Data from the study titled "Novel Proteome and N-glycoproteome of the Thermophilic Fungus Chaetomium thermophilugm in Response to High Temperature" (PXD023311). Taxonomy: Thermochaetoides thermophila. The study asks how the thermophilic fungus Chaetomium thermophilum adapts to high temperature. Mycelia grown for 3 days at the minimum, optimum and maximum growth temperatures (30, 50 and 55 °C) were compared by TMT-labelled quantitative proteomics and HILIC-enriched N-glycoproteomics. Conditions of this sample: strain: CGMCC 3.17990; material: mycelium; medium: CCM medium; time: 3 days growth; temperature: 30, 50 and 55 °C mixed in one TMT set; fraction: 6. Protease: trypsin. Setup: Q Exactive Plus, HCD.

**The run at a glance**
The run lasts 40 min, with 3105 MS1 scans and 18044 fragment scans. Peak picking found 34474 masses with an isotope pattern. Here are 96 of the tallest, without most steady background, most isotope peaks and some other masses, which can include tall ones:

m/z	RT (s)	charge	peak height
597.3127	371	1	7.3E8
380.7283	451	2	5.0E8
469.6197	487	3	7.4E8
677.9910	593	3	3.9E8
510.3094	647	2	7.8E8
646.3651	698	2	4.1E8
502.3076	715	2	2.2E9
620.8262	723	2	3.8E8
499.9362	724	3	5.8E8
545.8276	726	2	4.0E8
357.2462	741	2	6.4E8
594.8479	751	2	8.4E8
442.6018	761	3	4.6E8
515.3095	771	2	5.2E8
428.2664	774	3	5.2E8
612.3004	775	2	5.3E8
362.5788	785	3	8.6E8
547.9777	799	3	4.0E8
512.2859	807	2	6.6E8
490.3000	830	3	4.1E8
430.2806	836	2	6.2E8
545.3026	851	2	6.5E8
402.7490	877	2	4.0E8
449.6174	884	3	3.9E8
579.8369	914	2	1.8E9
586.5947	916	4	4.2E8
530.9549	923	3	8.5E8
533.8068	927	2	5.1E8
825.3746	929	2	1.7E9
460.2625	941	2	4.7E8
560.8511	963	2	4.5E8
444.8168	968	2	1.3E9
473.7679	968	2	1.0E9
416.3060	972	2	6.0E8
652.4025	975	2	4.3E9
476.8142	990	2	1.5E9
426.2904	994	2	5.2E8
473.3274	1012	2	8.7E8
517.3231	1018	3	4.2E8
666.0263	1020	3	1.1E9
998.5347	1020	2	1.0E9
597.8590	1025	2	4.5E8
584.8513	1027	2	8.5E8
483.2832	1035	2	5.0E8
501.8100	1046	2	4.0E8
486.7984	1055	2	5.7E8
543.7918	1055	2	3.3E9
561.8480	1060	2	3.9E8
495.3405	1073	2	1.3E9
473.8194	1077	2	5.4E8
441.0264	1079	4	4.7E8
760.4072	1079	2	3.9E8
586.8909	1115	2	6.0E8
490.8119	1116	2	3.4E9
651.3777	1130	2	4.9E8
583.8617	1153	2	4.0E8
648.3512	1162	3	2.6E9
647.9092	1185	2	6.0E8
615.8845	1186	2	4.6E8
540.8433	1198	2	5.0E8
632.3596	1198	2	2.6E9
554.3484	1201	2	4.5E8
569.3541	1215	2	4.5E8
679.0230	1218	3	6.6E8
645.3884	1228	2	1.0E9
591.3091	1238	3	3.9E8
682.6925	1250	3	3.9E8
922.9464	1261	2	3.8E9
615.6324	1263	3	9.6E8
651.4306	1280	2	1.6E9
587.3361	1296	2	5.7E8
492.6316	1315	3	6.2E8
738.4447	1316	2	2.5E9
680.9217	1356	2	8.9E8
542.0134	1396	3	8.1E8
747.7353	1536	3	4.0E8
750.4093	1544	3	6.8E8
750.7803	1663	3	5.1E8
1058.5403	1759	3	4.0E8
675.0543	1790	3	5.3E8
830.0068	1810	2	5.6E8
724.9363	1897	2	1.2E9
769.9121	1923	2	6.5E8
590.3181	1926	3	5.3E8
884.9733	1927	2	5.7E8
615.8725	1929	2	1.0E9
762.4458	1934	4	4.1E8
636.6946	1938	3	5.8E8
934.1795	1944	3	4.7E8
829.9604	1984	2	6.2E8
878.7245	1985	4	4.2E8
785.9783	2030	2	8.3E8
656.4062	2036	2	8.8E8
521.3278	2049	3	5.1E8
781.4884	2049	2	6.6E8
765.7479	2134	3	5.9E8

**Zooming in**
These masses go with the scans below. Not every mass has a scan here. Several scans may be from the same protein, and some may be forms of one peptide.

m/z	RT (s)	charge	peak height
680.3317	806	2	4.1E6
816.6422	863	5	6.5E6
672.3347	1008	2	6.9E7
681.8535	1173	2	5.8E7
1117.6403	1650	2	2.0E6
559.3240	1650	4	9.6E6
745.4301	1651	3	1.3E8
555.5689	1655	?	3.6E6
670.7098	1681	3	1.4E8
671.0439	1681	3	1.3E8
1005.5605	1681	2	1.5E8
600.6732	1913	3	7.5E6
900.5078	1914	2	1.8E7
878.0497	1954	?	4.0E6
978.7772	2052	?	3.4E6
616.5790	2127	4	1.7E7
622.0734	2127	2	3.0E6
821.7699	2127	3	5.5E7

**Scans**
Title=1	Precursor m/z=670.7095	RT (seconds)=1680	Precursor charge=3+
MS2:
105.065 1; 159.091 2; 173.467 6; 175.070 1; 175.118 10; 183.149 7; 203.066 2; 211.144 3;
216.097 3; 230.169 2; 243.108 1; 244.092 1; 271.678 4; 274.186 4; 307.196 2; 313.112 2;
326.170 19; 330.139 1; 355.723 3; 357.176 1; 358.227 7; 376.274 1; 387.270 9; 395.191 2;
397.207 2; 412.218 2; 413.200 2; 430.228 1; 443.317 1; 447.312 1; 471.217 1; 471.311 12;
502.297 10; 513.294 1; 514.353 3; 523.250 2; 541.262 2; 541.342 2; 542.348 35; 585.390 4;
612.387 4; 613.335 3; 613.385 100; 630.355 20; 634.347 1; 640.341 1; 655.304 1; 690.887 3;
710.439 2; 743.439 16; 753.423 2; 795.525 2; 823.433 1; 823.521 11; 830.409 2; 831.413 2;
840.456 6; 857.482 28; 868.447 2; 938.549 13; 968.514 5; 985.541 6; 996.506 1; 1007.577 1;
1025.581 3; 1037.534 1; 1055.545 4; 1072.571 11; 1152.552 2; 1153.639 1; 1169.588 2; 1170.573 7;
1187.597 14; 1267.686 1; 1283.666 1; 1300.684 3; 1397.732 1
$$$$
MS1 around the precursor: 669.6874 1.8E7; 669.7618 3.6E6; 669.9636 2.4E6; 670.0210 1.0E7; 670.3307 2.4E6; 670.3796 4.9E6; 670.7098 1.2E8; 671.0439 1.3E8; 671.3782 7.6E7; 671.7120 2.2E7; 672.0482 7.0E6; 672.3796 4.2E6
Proposed sequence: [+229.1629]-QLAAPLDSQNLQDLVR (confidence 0.99)
Ions assigned: 613.39 b(4) | 542.35 b(3) | 857.48 y(7) | 630.36 y(5) | 326.17 internal PLD | 743.44 y(6) | 1187.60 y(10) | 938.55 b(7) | 471.31 b(2) | 1072.57 y(9) | 823.52 b(6) | 502.30 y(4) | 175.12 y(1) | 387.27 y(3) | 1170.57 y(10)-NH3 | 183.15 internal PL-CO | 358.23 b(1) | 985.54 y(8) | 840.46 y(7)-NH3 | 968.51 y(8)-NH3 | 274.19 y(2) | 585.39 a(4) | 1055.55 y(9)-NH3 | 1025.58 b(8) | 613.34 y(5)-NH3 | 211.14 internal PL | 1300.68 y(11) | 216.10 internal SQ | 514.35 a(3) | 541.26 internal PLDSQ | 397.21 internal APLD | 1169.59 y(10)-H2O | 795.53 a(6) | 710.44 b(5) | 203.07 internal DS | 230.17 whole tag | 413.20 internal PLDS | 1153.64 b(9) | 1267.69 b(10) | 1397.73 y(12) | 1007.58 b(8)-H2O | 357.18 internal LQD | 1283.67 y(11)-NH3 | 443.32 a(2) | 655.30 internal PLDSQN | 330.14 internal SQN | 175.07 internal DS-CO | 471.22 internal NLQD | 244.09 internal QD | 243.11 internal QN

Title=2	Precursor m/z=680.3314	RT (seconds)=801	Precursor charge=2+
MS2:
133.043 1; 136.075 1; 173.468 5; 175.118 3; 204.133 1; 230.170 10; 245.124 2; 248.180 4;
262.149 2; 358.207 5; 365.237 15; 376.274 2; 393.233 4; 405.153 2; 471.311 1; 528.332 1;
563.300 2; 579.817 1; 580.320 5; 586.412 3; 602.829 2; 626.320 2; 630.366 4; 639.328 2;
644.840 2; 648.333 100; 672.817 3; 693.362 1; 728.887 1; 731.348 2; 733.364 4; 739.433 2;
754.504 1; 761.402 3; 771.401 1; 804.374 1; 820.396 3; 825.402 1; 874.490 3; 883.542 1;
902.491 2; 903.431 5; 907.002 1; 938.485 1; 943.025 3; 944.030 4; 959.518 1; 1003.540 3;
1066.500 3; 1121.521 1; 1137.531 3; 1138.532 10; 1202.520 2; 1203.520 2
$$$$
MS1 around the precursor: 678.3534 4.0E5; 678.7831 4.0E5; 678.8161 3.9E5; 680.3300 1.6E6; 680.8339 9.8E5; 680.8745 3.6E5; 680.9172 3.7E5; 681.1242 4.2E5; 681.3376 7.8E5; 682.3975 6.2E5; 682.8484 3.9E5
Proposed sequence: [+229.1629]-YM[+15.9949]SPTLC[+57.0215]SR (confidence 0.99)
Ions assigned: 648.33 prec-CH4SO^2 | 365.24 a(1) | 230.17 whole tag | 903.43 y(8)-CH4SO | 733.36 y(6) | 393.23 b(1) | 874.49 b(6)-CH4SO | 820.40 y(7) | 175.12 y(1) | 761.40 b(5)-CH4SO | 405.15 y(3)-NH3 | 245.12 y(2)-NH3 | 563.30 b(3)-CH4SO | 262.15 y(2) | 825.40 b(5) | 938.49 b(6) | 133.04 immonium C(cam) | 136.08 immonium Y

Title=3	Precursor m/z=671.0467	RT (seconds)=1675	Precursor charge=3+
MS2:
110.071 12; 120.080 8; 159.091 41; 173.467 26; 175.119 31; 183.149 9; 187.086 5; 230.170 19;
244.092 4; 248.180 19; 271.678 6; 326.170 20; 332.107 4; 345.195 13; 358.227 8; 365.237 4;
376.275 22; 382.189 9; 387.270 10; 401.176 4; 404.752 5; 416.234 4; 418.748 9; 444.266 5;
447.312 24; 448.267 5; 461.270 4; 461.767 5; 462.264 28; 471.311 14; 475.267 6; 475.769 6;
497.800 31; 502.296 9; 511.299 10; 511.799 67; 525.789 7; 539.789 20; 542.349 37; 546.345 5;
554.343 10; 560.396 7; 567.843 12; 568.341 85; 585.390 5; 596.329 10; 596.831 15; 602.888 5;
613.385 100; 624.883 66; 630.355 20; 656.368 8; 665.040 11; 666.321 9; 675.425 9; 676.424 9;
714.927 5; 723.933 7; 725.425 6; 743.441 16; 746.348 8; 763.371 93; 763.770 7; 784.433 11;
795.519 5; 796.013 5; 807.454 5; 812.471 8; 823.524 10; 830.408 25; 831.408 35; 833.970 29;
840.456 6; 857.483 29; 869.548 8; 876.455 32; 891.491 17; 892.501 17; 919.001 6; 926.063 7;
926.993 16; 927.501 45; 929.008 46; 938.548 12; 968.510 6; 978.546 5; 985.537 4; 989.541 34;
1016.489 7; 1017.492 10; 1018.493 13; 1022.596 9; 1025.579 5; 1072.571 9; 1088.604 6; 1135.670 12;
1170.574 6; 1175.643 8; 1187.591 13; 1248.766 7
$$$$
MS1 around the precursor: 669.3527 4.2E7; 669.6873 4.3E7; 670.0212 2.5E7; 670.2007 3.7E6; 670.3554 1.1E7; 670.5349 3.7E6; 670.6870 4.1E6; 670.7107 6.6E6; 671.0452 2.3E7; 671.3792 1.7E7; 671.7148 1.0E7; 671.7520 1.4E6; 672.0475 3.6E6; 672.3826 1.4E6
Proposed sequence: [+229.1629]-QLAAPLDSQNLQDLVR with an M+1 precursor (confidence 0.99)
Ions assigned: 613.39 b(4) | 542.35 b(3) | 175.12 y(1) | 857.48 y(7) | 326.17 internal PLD | 630.36 y(5) | 230.17 whole tag | 743.44 y(6) | 471.31 b(2) | 1187.59 y(10) | 938.55 b(7) | 823.52 b(6) | 387.27 y(3) | 1072.57 y(9) | 502.30 y(4) | 358.23 b(1) | 840.46 y(7)-NH3 | 968.51 y(8)-NH3 | 1170.57 y(10)-NH3 | 725.43 y(6)-H2O | 1025.58 b(8) | 585.39 a(4) | 985.54 y(8)

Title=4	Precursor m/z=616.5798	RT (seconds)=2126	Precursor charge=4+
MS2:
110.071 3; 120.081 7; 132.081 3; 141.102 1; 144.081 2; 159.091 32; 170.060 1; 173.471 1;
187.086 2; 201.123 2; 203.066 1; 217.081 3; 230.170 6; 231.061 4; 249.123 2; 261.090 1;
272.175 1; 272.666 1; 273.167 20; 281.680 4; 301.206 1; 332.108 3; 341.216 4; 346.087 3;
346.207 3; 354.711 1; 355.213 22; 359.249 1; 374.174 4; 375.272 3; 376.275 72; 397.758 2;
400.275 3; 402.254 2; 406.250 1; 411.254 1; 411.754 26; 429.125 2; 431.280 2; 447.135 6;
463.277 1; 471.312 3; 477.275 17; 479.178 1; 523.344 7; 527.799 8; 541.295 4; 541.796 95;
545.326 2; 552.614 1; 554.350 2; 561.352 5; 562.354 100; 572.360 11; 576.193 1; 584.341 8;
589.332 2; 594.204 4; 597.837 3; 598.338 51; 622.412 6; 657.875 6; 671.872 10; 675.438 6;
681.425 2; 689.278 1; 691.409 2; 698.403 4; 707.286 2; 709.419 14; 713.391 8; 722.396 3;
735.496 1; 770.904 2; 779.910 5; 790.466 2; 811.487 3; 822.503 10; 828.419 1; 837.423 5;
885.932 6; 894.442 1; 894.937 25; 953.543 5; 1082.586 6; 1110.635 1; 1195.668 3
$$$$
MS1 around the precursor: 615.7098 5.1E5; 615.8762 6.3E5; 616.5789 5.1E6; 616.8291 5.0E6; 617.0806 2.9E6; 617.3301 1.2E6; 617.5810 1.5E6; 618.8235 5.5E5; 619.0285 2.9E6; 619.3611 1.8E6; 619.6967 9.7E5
Proposed sequence: [+229.1629]-AVATHLMELFTDDDLWK[+229.1629] (confidence 0.99)
Ions assigned: 562.35 y(2) | 541.80 b(8)^2 | 376.28 y(1) | 598.34 b(9)^2 | 159.09 immonium W | 411.75 b(6)^2 | 894.94 b(14)^2 | 355.21 b(5)^2 | 273.17 y(2)-NH3^2 | 477.28 b(7)^2 | 709.42 b(5) | 572.36 b(4) | 671.87 b(10)^2 | 822.50 b(6) | 713.39 b(11)-H2O^2 | 120.08 immonium F | 675.44 y(3) | 230.17 whole tag | 885.93 b(14)-H2O^2 | 447.14 internal TDDD | 1082.59 b(8) | 953.54 b(7) | 779.91 b(12)^2 | 837.42 b(13)^2 | 374.17 internal LME | 281.68 y(2)^2 | 231.06 internal DD | 332.11 internal TDD | 400.28 b(2) | 1195.67 b(9) | 346.09 internal DDD | 217.08 internal TD | 722.40 b(11)^2 | 110.07 immonium H | 471.31 b(3) | 346.21 b(5)-H2O^2 | 770.90 b(12)-H2O^2 | 554.35 b(4)-H2O | 681.43 a(5) | 545.33 y(2)-NH3 | 790.47 y(4) | 589.33 b(9)-H2O^2 | 691.41 b(5)-H2O | 249.12 internal FT | 261.09 internal ME | 479.18 internal FTDD | 359.25 y(1)-NH3 | 203.07 internal DD-CO | 301.21 b(1) | 828.42 b(13)-H2O^2

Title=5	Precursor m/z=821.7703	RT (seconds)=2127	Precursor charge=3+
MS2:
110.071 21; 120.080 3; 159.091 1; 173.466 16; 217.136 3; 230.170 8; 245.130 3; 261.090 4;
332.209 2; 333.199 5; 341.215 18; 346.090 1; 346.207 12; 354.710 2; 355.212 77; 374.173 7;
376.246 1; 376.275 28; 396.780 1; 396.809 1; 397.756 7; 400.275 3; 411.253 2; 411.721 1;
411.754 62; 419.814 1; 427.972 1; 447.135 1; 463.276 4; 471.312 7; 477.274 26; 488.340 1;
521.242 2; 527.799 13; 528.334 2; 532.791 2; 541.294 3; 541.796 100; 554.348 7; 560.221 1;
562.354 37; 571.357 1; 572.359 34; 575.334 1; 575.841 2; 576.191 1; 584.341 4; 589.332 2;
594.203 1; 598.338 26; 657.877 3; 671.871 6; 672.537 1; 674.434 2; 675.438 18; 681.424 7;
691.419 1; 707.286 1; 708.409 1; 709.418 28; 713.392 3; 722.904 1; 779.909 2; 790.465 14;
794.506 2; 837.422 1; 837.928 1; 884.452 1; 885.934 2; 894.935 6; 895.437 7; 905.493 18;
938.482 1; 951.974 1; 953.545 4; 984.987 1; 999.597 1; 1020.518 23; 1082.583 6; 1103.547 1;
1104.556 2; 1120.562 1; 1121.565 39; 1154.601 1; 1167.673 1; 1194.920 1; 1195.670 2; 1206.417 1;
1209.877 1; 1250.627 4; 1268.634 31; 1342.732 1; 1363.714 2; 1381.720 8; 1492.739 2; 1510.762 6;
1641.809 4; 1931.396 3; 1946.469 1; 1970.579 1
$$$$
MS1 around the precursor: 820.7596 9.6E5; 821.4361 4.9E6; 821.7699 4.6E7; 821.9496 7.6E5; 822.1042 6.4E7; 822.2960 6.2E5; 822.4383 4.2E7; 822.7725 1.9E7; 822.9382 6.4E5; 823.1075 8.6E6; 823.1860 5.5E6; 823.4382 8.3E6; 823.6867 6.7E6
Same neutral mass as scan 4, in a different charge state and at about the same time. The peaks in common include that scan's b(10)^2, b(12)^2, b(13)^2, b(14)^2, y(1), y(2), y(3) and y(4).
Proposed sequence: [+229.1629]-AVATHLMELFTDDDLWK[+229.1629] (confidence 0.99)
Ions assigned: 541.80 b(8)^2 | 355.21 b(5)^2 | 411.75 b(6)^2 | 1121.57 y(7) | 562.35 y(2) | 572.36 b(4) | 1268.63 y(8) | 376.28 y(1) | 709.42 b(5) | 477.27 b(7)^2 | 598.34 b(9)^2 | 1020.52 y(6) | 110.07 immonium H | 905.49 y(5) | 675.44 y(3) | 790.47 y(4) | 346.21 b(5)-H2O^2 | 1381.72 y(9) | 230.17 whole tag | 374.17 internal LME | 895.44 b(14)^2 isotope | 554.35 b(4)-H2O | 471.31 b(3) | 681.42 a(5) | 1082.58 b(8) | 671.87 b(10)^2 | 1510.76 y(10) | 894.94 b(14)^2 | 1250.63 y(8)-H2O | 261.09 internal ME | 1641.81 y(11) | 953.55 b(7) | 713.39 b(11)-H2O^2 | 400.28 b(2) | 245.13 internal LM | 120.08 immonium F | 217.14 internal LM-CO | 1195.67 b(9) | 532.79 b(8)-H2O^2 | 1492.74 y(10)-H2O | 779.91 b(12)^2 | 885.93 b(14)-H2O^2 | 1104.56 y(7)-H2O isotope | 521.24 internal MELF | 1363.71 y(9)-H2O | 589.33 b(9)-H2O^2 | 159.09 immonium W | 837.93 b(13)^2 isotope | 1103.55 y(7)-H2O | 837.42 b(13)^2 | 447.14 internal TDDD | 346.09 internal DDD | 1167.67 a(9) | 1342.73 b(10)

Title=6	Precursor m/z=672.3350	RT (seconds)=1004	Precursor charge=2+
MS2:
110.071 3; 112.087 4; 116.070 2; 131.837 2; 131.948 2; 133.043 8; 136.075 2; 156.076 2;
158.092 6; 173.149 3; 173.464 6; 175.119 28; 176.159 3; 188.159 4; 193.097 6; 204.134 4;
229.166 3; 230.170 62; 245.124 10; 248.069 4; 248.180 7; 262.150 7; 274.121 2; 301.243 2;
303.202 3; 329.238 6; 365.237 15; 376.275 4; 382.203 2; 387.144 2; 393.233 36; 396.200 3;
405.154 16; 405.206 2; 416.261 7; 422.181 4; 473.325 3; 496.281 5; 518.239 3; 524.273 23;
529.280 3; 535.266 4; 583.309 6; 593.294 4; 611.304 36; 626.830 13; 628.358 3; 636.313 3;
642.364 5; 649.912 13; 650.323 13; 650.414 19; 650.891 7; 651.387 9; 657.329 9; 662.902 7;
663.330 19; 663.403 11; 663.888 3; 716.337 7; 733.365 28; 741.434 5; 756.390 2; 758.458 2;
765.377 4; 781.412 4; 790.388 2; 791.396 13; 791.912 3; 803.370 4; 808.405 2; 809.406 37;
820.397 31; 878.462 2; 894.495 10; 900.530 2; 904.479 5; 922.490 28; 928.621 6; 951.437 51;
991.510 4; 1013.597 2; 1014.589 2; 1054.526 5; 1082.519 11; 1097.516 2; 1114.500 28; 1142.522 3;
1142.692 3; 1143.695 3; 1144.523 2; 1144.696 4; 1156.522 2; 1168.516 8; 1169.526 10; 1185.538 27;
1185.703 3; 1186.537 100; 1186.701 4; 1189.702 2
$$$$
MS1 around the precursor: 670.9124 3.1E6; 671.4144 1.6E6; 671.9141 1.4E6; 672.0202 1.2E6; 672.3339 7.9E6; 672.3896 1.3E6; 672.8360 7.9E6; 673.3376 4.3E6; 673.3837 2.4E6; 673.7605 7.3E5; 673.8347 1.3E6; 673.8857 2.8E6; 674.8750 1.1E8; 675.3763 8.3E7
Relative to scan 2, this peptide measures about 15.99 Da lighter. Shared peaks include that scan's b(1), y(1), y(2), y(6) and y(7). Moved by the same mass: scan 2's b(5) to 809.41, b(6) to 922.49.
Proposed sequence: [+229.1629]-YMSPTLC[+57.0215]SR (confidence 0.99)
Ions assigned: 230.17 whole tag | 951.44 y(8) | 809.41 b(5) | 393.23 b(1) | 611.30 b(3) | 820.40 y(7) | 733.37 y(6) | 922.49 b(6) | 175.12 y(1) | 524.27 b(2) | 663.33 prec-H2O^2 | 405.15 y(3)-NH3 | 365.24 a(1) | 791.40 b(5)-H2O | 1082.52 b(7) | 894.50 a(6) | 245.12 y(2)-NH3 | 133.04 immonium C(cam) | 262.15 y(2) | 716.34 y(6)-NH3 | 583.31 a(3) | 158.09 y(1)-NH3 | 904.48 b(6)-H2O | 1054.53 a(7) | 496.28 a(2) | 112.09 immonium R-NH3 | 781.41 a(5) | 422.18 y(3) | 248.07 internal C[+57.0215]S | 535.27 y(4) | 803.37 y(7)-NH3 | 593.29 b(3)-H2O | 518.24 y(4)-NH3 | 636.31 y(5) | 274.12 internal LC[+57.0215] | 136.08 immonium Y

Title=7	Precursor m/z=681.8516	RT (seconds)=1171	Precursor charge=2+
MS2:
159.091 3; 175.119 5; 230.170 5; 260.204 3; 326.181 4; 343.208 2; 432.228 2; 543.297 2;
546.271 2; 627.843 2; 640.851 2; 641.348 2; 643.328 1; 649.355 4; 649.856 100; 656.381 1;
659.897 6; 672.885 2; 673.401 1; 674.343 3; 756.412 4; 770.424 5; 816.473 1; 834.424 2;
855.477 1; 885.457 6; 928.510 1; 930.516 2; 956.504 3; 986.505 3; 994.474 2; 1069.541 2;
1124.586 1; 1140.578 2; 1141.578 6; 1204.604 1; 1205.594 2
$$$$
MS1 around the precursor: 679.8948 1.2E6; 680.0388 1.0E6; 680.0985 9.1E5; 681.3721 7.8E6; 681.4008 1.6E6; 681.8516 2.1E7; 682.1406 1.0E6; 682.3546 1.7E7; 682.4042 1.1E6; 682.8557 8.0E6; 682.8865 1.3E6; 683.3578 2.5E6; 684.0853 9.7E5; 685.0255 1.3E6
Proposed sequence: [+229.1629]-M[+15.9949]TELNWPAR (confidence 0.90)
Ions assigned: 649.86 prec-CH4SO^2 | 885.46 y(7) | 770.42 b(5)-CH4SO | 175.12 y(1) | 230.17 whole tag | 326.18 y(3)-NH3 | 756.41 y(6) | 986.51 y(8) | 956.50 b(6)-CH4SO | 159.09 immonium W | 543.30 b(3)-CH4SO | 834.42 b(5) | 343.21 y(3) | 656.38 b(4)-CH4SO | 1124.59 b(8)-CH4SO | 643.33 y(5)
Looks chimeric with: [+229.1629]-SDNPLVFQGR/2 at m/z 681.37, with 432.23 b(2) | 546.27 b(3) | 816.47 y(7) | 855.48 b(6) | 930.52 y(8)

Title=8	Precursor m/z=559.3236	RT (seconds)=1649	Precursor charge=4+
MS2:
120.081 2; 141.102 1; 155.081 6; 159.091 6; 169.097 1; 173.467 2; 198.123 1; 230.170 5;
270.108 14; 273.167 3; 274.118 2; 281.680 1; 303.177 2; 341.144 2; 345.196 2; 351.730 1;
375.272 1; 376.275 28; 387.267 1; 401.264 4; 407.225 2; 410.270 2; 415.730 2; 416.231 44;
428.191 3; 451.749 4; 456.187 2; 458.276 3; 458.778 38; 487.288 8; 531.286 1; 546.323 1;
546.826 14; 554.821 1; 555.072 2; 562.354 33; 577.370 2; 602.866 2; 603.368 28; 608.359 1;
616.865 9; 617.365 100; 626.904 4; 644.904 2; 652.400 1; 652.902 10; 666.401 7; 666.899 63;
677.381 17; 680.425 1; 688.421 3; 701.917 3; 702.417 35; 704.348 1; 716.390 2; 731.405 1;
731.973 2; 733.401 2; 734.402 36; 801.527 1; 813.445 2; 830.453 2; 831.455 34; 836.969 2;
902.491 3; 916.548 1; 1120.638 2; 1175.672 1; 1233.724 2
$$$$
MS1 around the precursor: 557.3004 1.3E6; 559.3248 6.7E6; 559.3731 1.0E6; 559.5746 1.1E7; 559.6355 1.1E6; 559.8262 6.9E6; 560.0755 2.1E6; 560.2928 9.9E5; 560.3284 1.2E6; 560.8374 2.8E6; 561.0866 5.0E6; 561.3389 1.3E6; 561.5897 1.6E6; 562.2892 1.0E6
Proposed sequence: [+229.1629]-DK[+229.1629]VN[+0.9840]GFLVAPGDWK[+229.1629] (confidence 0.99)
Ions assigned: 617.37 b(7)^2 | 666.90 b(8)^2 | 416.23 y(5)^2 | 458.78 b(4)^2 | 734.40 y(4) | 702.42 b(9)^2 | 831.46 y(5) | 562.35 y(2) | 376.28 y(1) | 677.38 y(3) | 270.11 internal PGD | 487.29 b(5)^2 | 155.08 internal PG | 159.09 immonium W | 230.17 whole tag | 451.75 y(6)^2 | 401.26 b(3)^2 | 273.17 y(2)-NH3^2 | 902.49 y(6) | 407.23 y(5)-H2O^2 | 836.97 b(12)^2 | 341.14 internal APGD | 120.08 immonium F | 1233.72 b(7) | 716.39 y(4)-H2O | 345.20 b(1) | 555.07 prec-NH3^4 | 813.45 y(5)-H2O | 1120.64 b(6) | 456.19 internal PGDW | 554.82 prec-H2O^4 | 916.55 b(4) | 141.10 internal AP-CO | 351.73 b(2)^2 | 801.53 b(3) | 608.36 b(7)-H2O^2 | 281.68 y(2)^2 | 169.10 internal AP

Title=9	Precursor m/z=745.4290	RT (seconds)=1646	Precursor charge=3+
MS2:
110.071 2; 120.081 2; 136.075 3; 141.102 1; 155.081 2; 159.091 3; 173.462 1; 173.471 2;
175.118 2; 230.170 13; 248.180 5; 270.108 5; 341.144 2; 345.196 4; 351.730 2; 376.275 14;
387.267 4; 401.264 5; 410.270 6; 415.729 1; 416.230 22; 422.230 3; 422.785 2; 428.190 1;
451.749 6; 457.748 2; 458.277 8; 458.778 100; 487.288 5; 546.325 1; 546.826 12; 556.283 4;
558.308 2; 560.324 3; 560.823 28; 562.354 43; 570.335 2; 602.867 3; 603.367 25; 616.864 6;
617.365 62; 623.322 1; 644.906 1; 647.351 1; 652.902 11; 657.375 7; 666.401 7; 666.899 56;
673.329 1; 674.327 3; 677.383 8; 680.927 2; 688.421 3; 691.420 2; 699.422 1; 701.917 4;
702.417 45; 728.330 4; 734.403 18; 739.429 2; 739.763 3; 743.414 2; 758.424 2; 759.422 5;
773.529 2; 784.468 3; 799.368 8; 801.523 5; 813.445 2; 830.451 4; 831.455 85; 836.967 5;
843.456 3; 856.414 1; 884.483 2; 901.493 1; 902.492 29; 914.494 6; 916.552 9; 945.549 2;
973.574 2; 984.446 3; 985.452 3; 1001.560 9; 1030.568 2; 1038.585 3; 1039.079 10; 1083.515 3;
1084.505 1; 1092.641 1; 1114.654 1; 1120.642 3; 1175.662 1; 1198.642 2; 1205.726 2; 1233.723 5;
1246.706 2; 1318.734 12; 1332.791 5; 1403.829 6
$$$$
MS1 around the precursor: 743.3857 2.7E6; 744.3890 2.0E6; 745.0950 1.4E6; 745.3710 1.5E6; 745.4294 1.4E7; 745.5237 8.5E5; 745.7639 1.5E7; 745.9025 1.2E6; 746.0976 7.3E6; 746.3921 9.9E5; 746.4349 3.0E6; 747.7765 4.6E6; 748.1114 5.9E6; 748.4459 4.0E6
Same neutral mass as scan 8, at another charge and at about the same time. Recurring here: that scan's y(1), y(2), y(3), y(4), y(5), y(5)^2, y(6) and y(6)^2.
Proposed sequence: [+229.1629]-DK[+229.1629]VN[+0.9840]GFLVAPGDWK[+229.1629] (confidence 0.99)
Ions assigned: 458.78 b(4)^2 | 831.46 y(5) | 617.37 b(7)^2 | 666.90 b(8)^2 | 702.42 b(9)^2 | 562.35 y(2) | 902.49 y(6) | 560.82 b(6)^2 | 416.23 y(5)^2 | 734.40 y(4) | 376.28 y(1) | 230.17 whole tag | 1318.73 y(10) | 1001.56 y(7) | 916.55 b(4) | 677.38 y(3) | 451.75 y(6)^2 | 1403.83 b(9) | 836.97 b(12)^2 | 487.29 b(5)^2 | 270.11 internal PGD | 1233.72 b(7) | 401.26 b(3)^2 | 1332.79 b(8) | 801.52 b(3) | 345.20 b(1) | 1120.64 b(6) | 159.09 immonium W | 739.76 prec-H2O^3 isotope | 351.73 b(2)^2 | 120.08 immonium F | 155.08 internal PG | 945.55 y(13)^2 | 739.43 prec-H2O^3 | 773.53 a(3) | 884.48 y(6)-H2O | 973.57 b(5) | 1205.73 a(7) | 813.45 y(5)-H2O | 341.14 internal APGD | 1092.64 a(6) | 1114.65 y(8)

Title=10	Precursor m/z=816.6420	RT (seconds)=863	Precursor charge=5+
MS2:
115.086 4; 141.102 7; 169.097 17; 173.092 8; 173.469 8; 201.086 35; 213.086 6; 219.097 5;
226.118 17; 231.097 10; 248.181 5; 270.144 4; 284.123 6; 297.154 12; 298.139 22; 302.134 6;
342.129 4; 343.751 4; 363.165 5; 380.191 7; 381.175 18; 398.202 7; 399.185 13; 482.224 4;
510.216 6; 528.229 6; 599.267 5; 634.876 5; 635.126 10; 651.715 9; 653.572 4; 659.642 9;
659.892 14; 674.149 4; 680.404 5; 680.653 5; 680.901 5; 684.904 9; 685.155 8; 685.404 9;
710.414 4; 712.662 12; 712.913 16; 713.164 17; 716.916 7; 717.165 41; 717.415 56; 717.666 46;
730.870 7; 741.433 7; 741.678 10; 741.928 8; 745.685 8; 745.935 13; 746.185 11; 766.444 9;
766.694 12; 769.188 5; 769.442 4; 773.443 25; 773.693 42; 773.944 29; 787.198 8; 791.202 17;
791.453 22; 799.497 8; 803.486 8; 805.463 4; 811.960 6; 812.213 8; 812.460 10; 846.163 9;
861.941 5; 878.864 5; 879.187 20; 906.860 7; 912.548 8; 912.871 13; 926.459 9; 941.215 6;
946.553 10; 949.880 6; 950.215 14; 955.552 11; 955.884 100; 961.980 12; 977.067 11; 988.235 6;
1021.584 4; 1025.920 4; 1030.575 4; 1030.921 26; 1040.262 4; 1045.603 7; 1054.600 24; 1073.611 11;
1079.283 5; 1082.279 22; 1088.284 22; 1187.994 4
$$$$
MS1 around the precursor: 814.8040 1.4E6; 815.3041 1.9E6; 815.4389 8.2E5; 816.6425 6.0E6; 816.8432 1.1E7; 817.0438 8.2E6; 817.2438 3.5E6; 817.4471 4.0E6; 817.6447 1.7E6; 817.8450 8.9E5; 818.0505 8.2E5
Proposed sequence: unknown

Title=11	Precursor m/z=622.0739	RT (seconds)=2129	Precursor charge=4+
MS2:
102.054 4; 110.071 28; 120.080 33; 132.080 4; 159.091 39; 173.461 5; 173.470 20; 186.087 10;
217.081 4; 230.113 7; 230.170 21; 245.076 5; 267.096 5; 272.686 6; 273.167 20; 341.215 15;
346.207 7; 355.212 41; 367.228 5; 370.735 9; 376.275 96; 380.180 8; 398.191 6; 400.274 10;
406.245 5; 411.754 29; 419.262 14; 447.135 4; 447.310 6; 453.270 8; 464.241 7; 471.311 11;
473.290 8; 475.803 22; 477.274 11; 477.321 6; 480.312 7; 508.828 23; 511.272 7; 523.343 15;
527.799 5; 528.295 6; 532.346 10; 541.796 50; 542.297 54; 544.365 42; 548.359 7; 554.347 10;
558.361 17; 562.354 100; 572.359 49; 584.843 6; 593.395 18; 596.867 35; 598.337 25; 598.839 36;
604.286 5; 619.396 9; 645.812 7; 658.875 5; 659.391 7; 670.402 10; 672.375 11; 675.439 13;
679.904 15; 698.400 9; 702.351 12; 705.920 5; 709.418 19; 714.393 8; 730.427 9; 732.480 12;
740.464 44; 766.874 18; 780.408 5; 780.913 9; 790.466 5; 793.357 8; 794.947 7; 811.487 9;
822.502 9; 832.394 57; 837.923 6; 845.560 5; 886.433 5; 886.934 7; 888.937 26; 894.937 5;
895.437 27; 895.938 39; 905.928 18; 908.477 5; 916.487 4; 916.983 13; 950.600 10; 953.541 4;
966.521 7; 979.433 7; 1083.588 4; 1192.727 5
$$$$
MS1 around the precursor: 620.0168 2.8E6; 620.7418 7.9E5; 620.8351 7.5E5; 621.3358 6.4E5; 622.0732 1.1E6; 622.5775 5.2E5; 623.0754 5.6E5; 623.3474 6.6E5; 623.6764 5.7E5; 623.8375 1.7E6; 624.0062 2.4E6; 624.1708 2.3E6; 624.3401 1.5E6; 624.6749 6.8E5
Compared with scan 4, the neutral mass is about 21.98 Da heavier. The peaks in common include that scan's b(7), b(7)^2, b(8)^2, b(9)^2, y(1), y(2), y(3) and y(4). Moved by the same mass, divided by the ion's charge: scan 4's b(14)^2 to 905.93.
Proposed sequence: [+229.1629]-AVATHLMELFTDDDLWK[+229.1629] with a sodium ion in place of a proton (+21.982 Da); the site is not settled (confidence 0.90)
Ions assigned: 562.35 y(2) | 376.28 y(1) | 832.39 y(11)^2 | 542.30 b(8)^2 isotope | 541.80 b(8)^2 | 572.36 b(4) | 544.37 a(4) | 355.21 b(5)^2 | 159.09 immonium W | 598.84 b(9)^2 isotope | 120.08 immonium F | 411.75 b(6)^2 | 110.07 immonium H | 888.94 y(12)^2 | 598.34 b(9)^2 | 230.17 whole tag | 273.17 y(2)-NH3^2 | 709.42 b(5) | 766.87 y(10)^2 | 905.93 b(14)^2 | 675.44 y(3) | 702.35 y(9)^2 | 477.27 b(7)^2 | 471.31 b(3) | 400.27 b(2) | 554.35 b(4)-H2O | 822.50 b(6) | 346.21 b(5)-H2O^2 | 645.81 y(8)^2 | 464.24 y(5)^2 | 790.47 y(4) | 102.05 immonium E | 217.08 internal TD | 953.54 b(7)

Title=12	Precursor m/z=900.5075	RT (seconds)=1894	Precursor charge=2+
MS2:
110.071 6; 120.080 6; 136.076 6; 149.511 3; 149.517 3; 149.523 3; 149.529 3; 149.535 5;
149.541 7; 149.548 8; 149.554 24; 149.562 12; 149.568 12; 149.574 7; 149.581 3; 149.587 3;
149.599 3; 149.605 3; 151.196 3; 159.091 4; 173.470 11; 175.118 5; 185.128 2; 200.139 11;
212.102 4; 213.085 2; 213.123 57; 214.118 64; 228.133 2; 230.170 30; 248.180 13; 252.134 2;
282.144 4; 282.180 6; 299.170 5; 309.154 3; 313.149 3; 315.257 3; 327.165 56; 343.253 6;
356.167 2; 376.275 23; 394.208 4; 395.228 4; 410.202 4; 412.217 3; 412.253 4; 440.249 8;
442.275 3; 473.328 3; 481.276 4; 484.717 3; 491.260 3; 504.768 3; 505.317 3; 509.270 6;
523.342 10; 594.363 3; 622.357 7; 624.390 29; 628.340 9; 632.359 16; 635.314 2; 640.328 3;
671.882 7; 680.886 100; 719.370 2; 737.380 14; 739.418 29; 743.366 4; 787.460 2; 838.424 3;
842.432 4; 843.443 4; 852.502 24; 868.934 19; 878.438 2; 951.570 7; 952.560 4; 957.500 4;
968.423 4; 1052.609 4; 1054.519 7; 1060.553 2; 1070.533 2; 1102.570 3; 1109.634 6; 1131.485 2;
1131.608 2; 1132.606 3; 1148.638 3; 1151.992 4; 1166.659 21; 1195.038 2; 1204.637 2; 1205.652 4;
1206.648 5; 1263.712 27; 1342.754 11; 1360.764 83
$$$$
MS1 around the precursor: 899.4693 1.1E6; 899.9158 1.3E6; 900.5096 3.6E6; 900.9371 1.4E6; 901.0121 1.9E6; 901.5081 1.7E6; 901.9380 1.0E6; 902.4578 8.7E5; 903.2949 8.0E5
Proposed sequence: [+42.0106]-AVNIPPGGTVIDTFK[+229.1629] (confidence 0.99)
Ions assigned: 680.89 y(11)^2 | 1360.76 y(11) | 214.12 internal VN | 213.12 b(2) | 327.17 b(3) | 230.17 whole tag | 739.42 y(4) | 624.39 y(3) | 1263.71 y(10) | 852.50 y(5) | 376.28 y(1) | 1166.66 y(9) | 632.36 y(10)^2 | 1342.75 y(11)-H2O | 200.14 internal NI-CO | 523.34 y(2) | 440.25 b(4) | 951.57 y(6) | 671.88 y(11)-H2O^2 | 509.27 internal PPGGTV | 120.08 immonium F | 1109.63 y(8) | 299.17 a(3) | 1052.61 y(7) | 412.25 a(4) | 410.20 internal PPGGT | 212.10 internal PGG | 412.22 internal PGGTV | 309.15 b(3)-H2O | 313.15 internal PGGT | 228.13 internal NI | 252.13 internal PPG | 185.13 a(2)

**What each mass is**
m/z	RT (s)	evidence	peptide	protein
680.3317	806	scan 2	[+229.1629]-YM[+15.9949]SPTLC[+57.0215]SR	Trehalose synthase-like protein (G0S338)
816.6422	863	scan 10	unlabelled	-
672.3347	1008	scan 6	[+229.1629]-YMSPTLC[+57.0215]SR	Trehalose synthase-like protein (G0S338)
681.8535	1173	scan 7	[+229.1629]-M[+15.9949]TELNWPAR	Trehalose synthase-like protein (G0S338)
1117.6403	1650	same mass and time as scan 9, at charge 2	[+229.1629]-DK[+229.1629]VN[+0.9840]GFLVAPGDWK[+229.1629]	Trehalose synthase-like protein (G0S338)
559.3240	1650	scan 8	[+229.1629]-DK[+229.1629]VN[+0.9840]GFLVAPGDWK[+229.1629]	Trehalose synthase-like protein (G0S338)
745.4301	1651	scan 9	[+229.1629]-DK[+229.1629]VN[+0.9840]GFLVAPGDWK[+229.1629]	Trehalose synthase-like protein (G0S338)
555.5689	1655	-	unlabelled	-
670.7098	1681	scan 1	[+229.1629]-QLAAPLDSQNLQDLVR	Putative glycolipid transporter protein (G0S465)
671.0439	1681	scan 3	[+229.1629]-QLAAPLDSQNLQDLVR with an M+1 precursor	Putative glycolipid transporter protein (G0S465)
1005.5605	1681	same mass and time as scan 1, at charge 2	[+229.1629]-QLAAPLDSQNLQDLVR	Putative glycolipid transporter protein (G0S465)
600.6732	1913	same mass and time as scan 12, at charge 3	[+42.0106]-AVNIPPGGTVIDTFK[+229.1629]	Putative glycolipid transporter protein (G0S465)
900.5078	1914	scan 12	[+42.0106]-AVNIPPGGTVIDTFK[+229.1629]	Putative glycolipid transporter protein (G0S465)
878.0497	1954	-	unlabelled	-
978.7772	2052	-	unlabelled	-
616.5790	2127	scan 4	[+229.1629]-AVATHLMELFTDDDLWK[+229.1629]	Trehalose synthase-like protein (G0S338)
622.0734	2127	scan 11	[+229.1629]-AVATHLMELFTDDDLWK[+229.1629] plus a sodium ion in place of a proton (+21.982 Da), site not determined	Trehalose synthase-like protein (G0S338)
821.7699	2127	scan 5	[+229.1629]-AVATHLMELFTDDDLWK[+229.1629]	Trehalose synthase-like protein (G0S338)

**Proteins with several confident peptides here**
- Scans 1, 3 and 12: 2 peptides of Putative glycolipid transporter protein (CTHT_0030870, G0S465, Chaetomium thermophilum). These scans cover residues 2-16 and 74-89 of its 206 residues.
- Scans 2, 4, 5, 6, 7, 8, 9 and 11: 4 peptides of Trehalose synthase-like protein (CTHT_0019540, G0S338, Chaetomium thermophilum). These scans cover residues 433-441, 759-767 and 901-931 of its 1039 residues.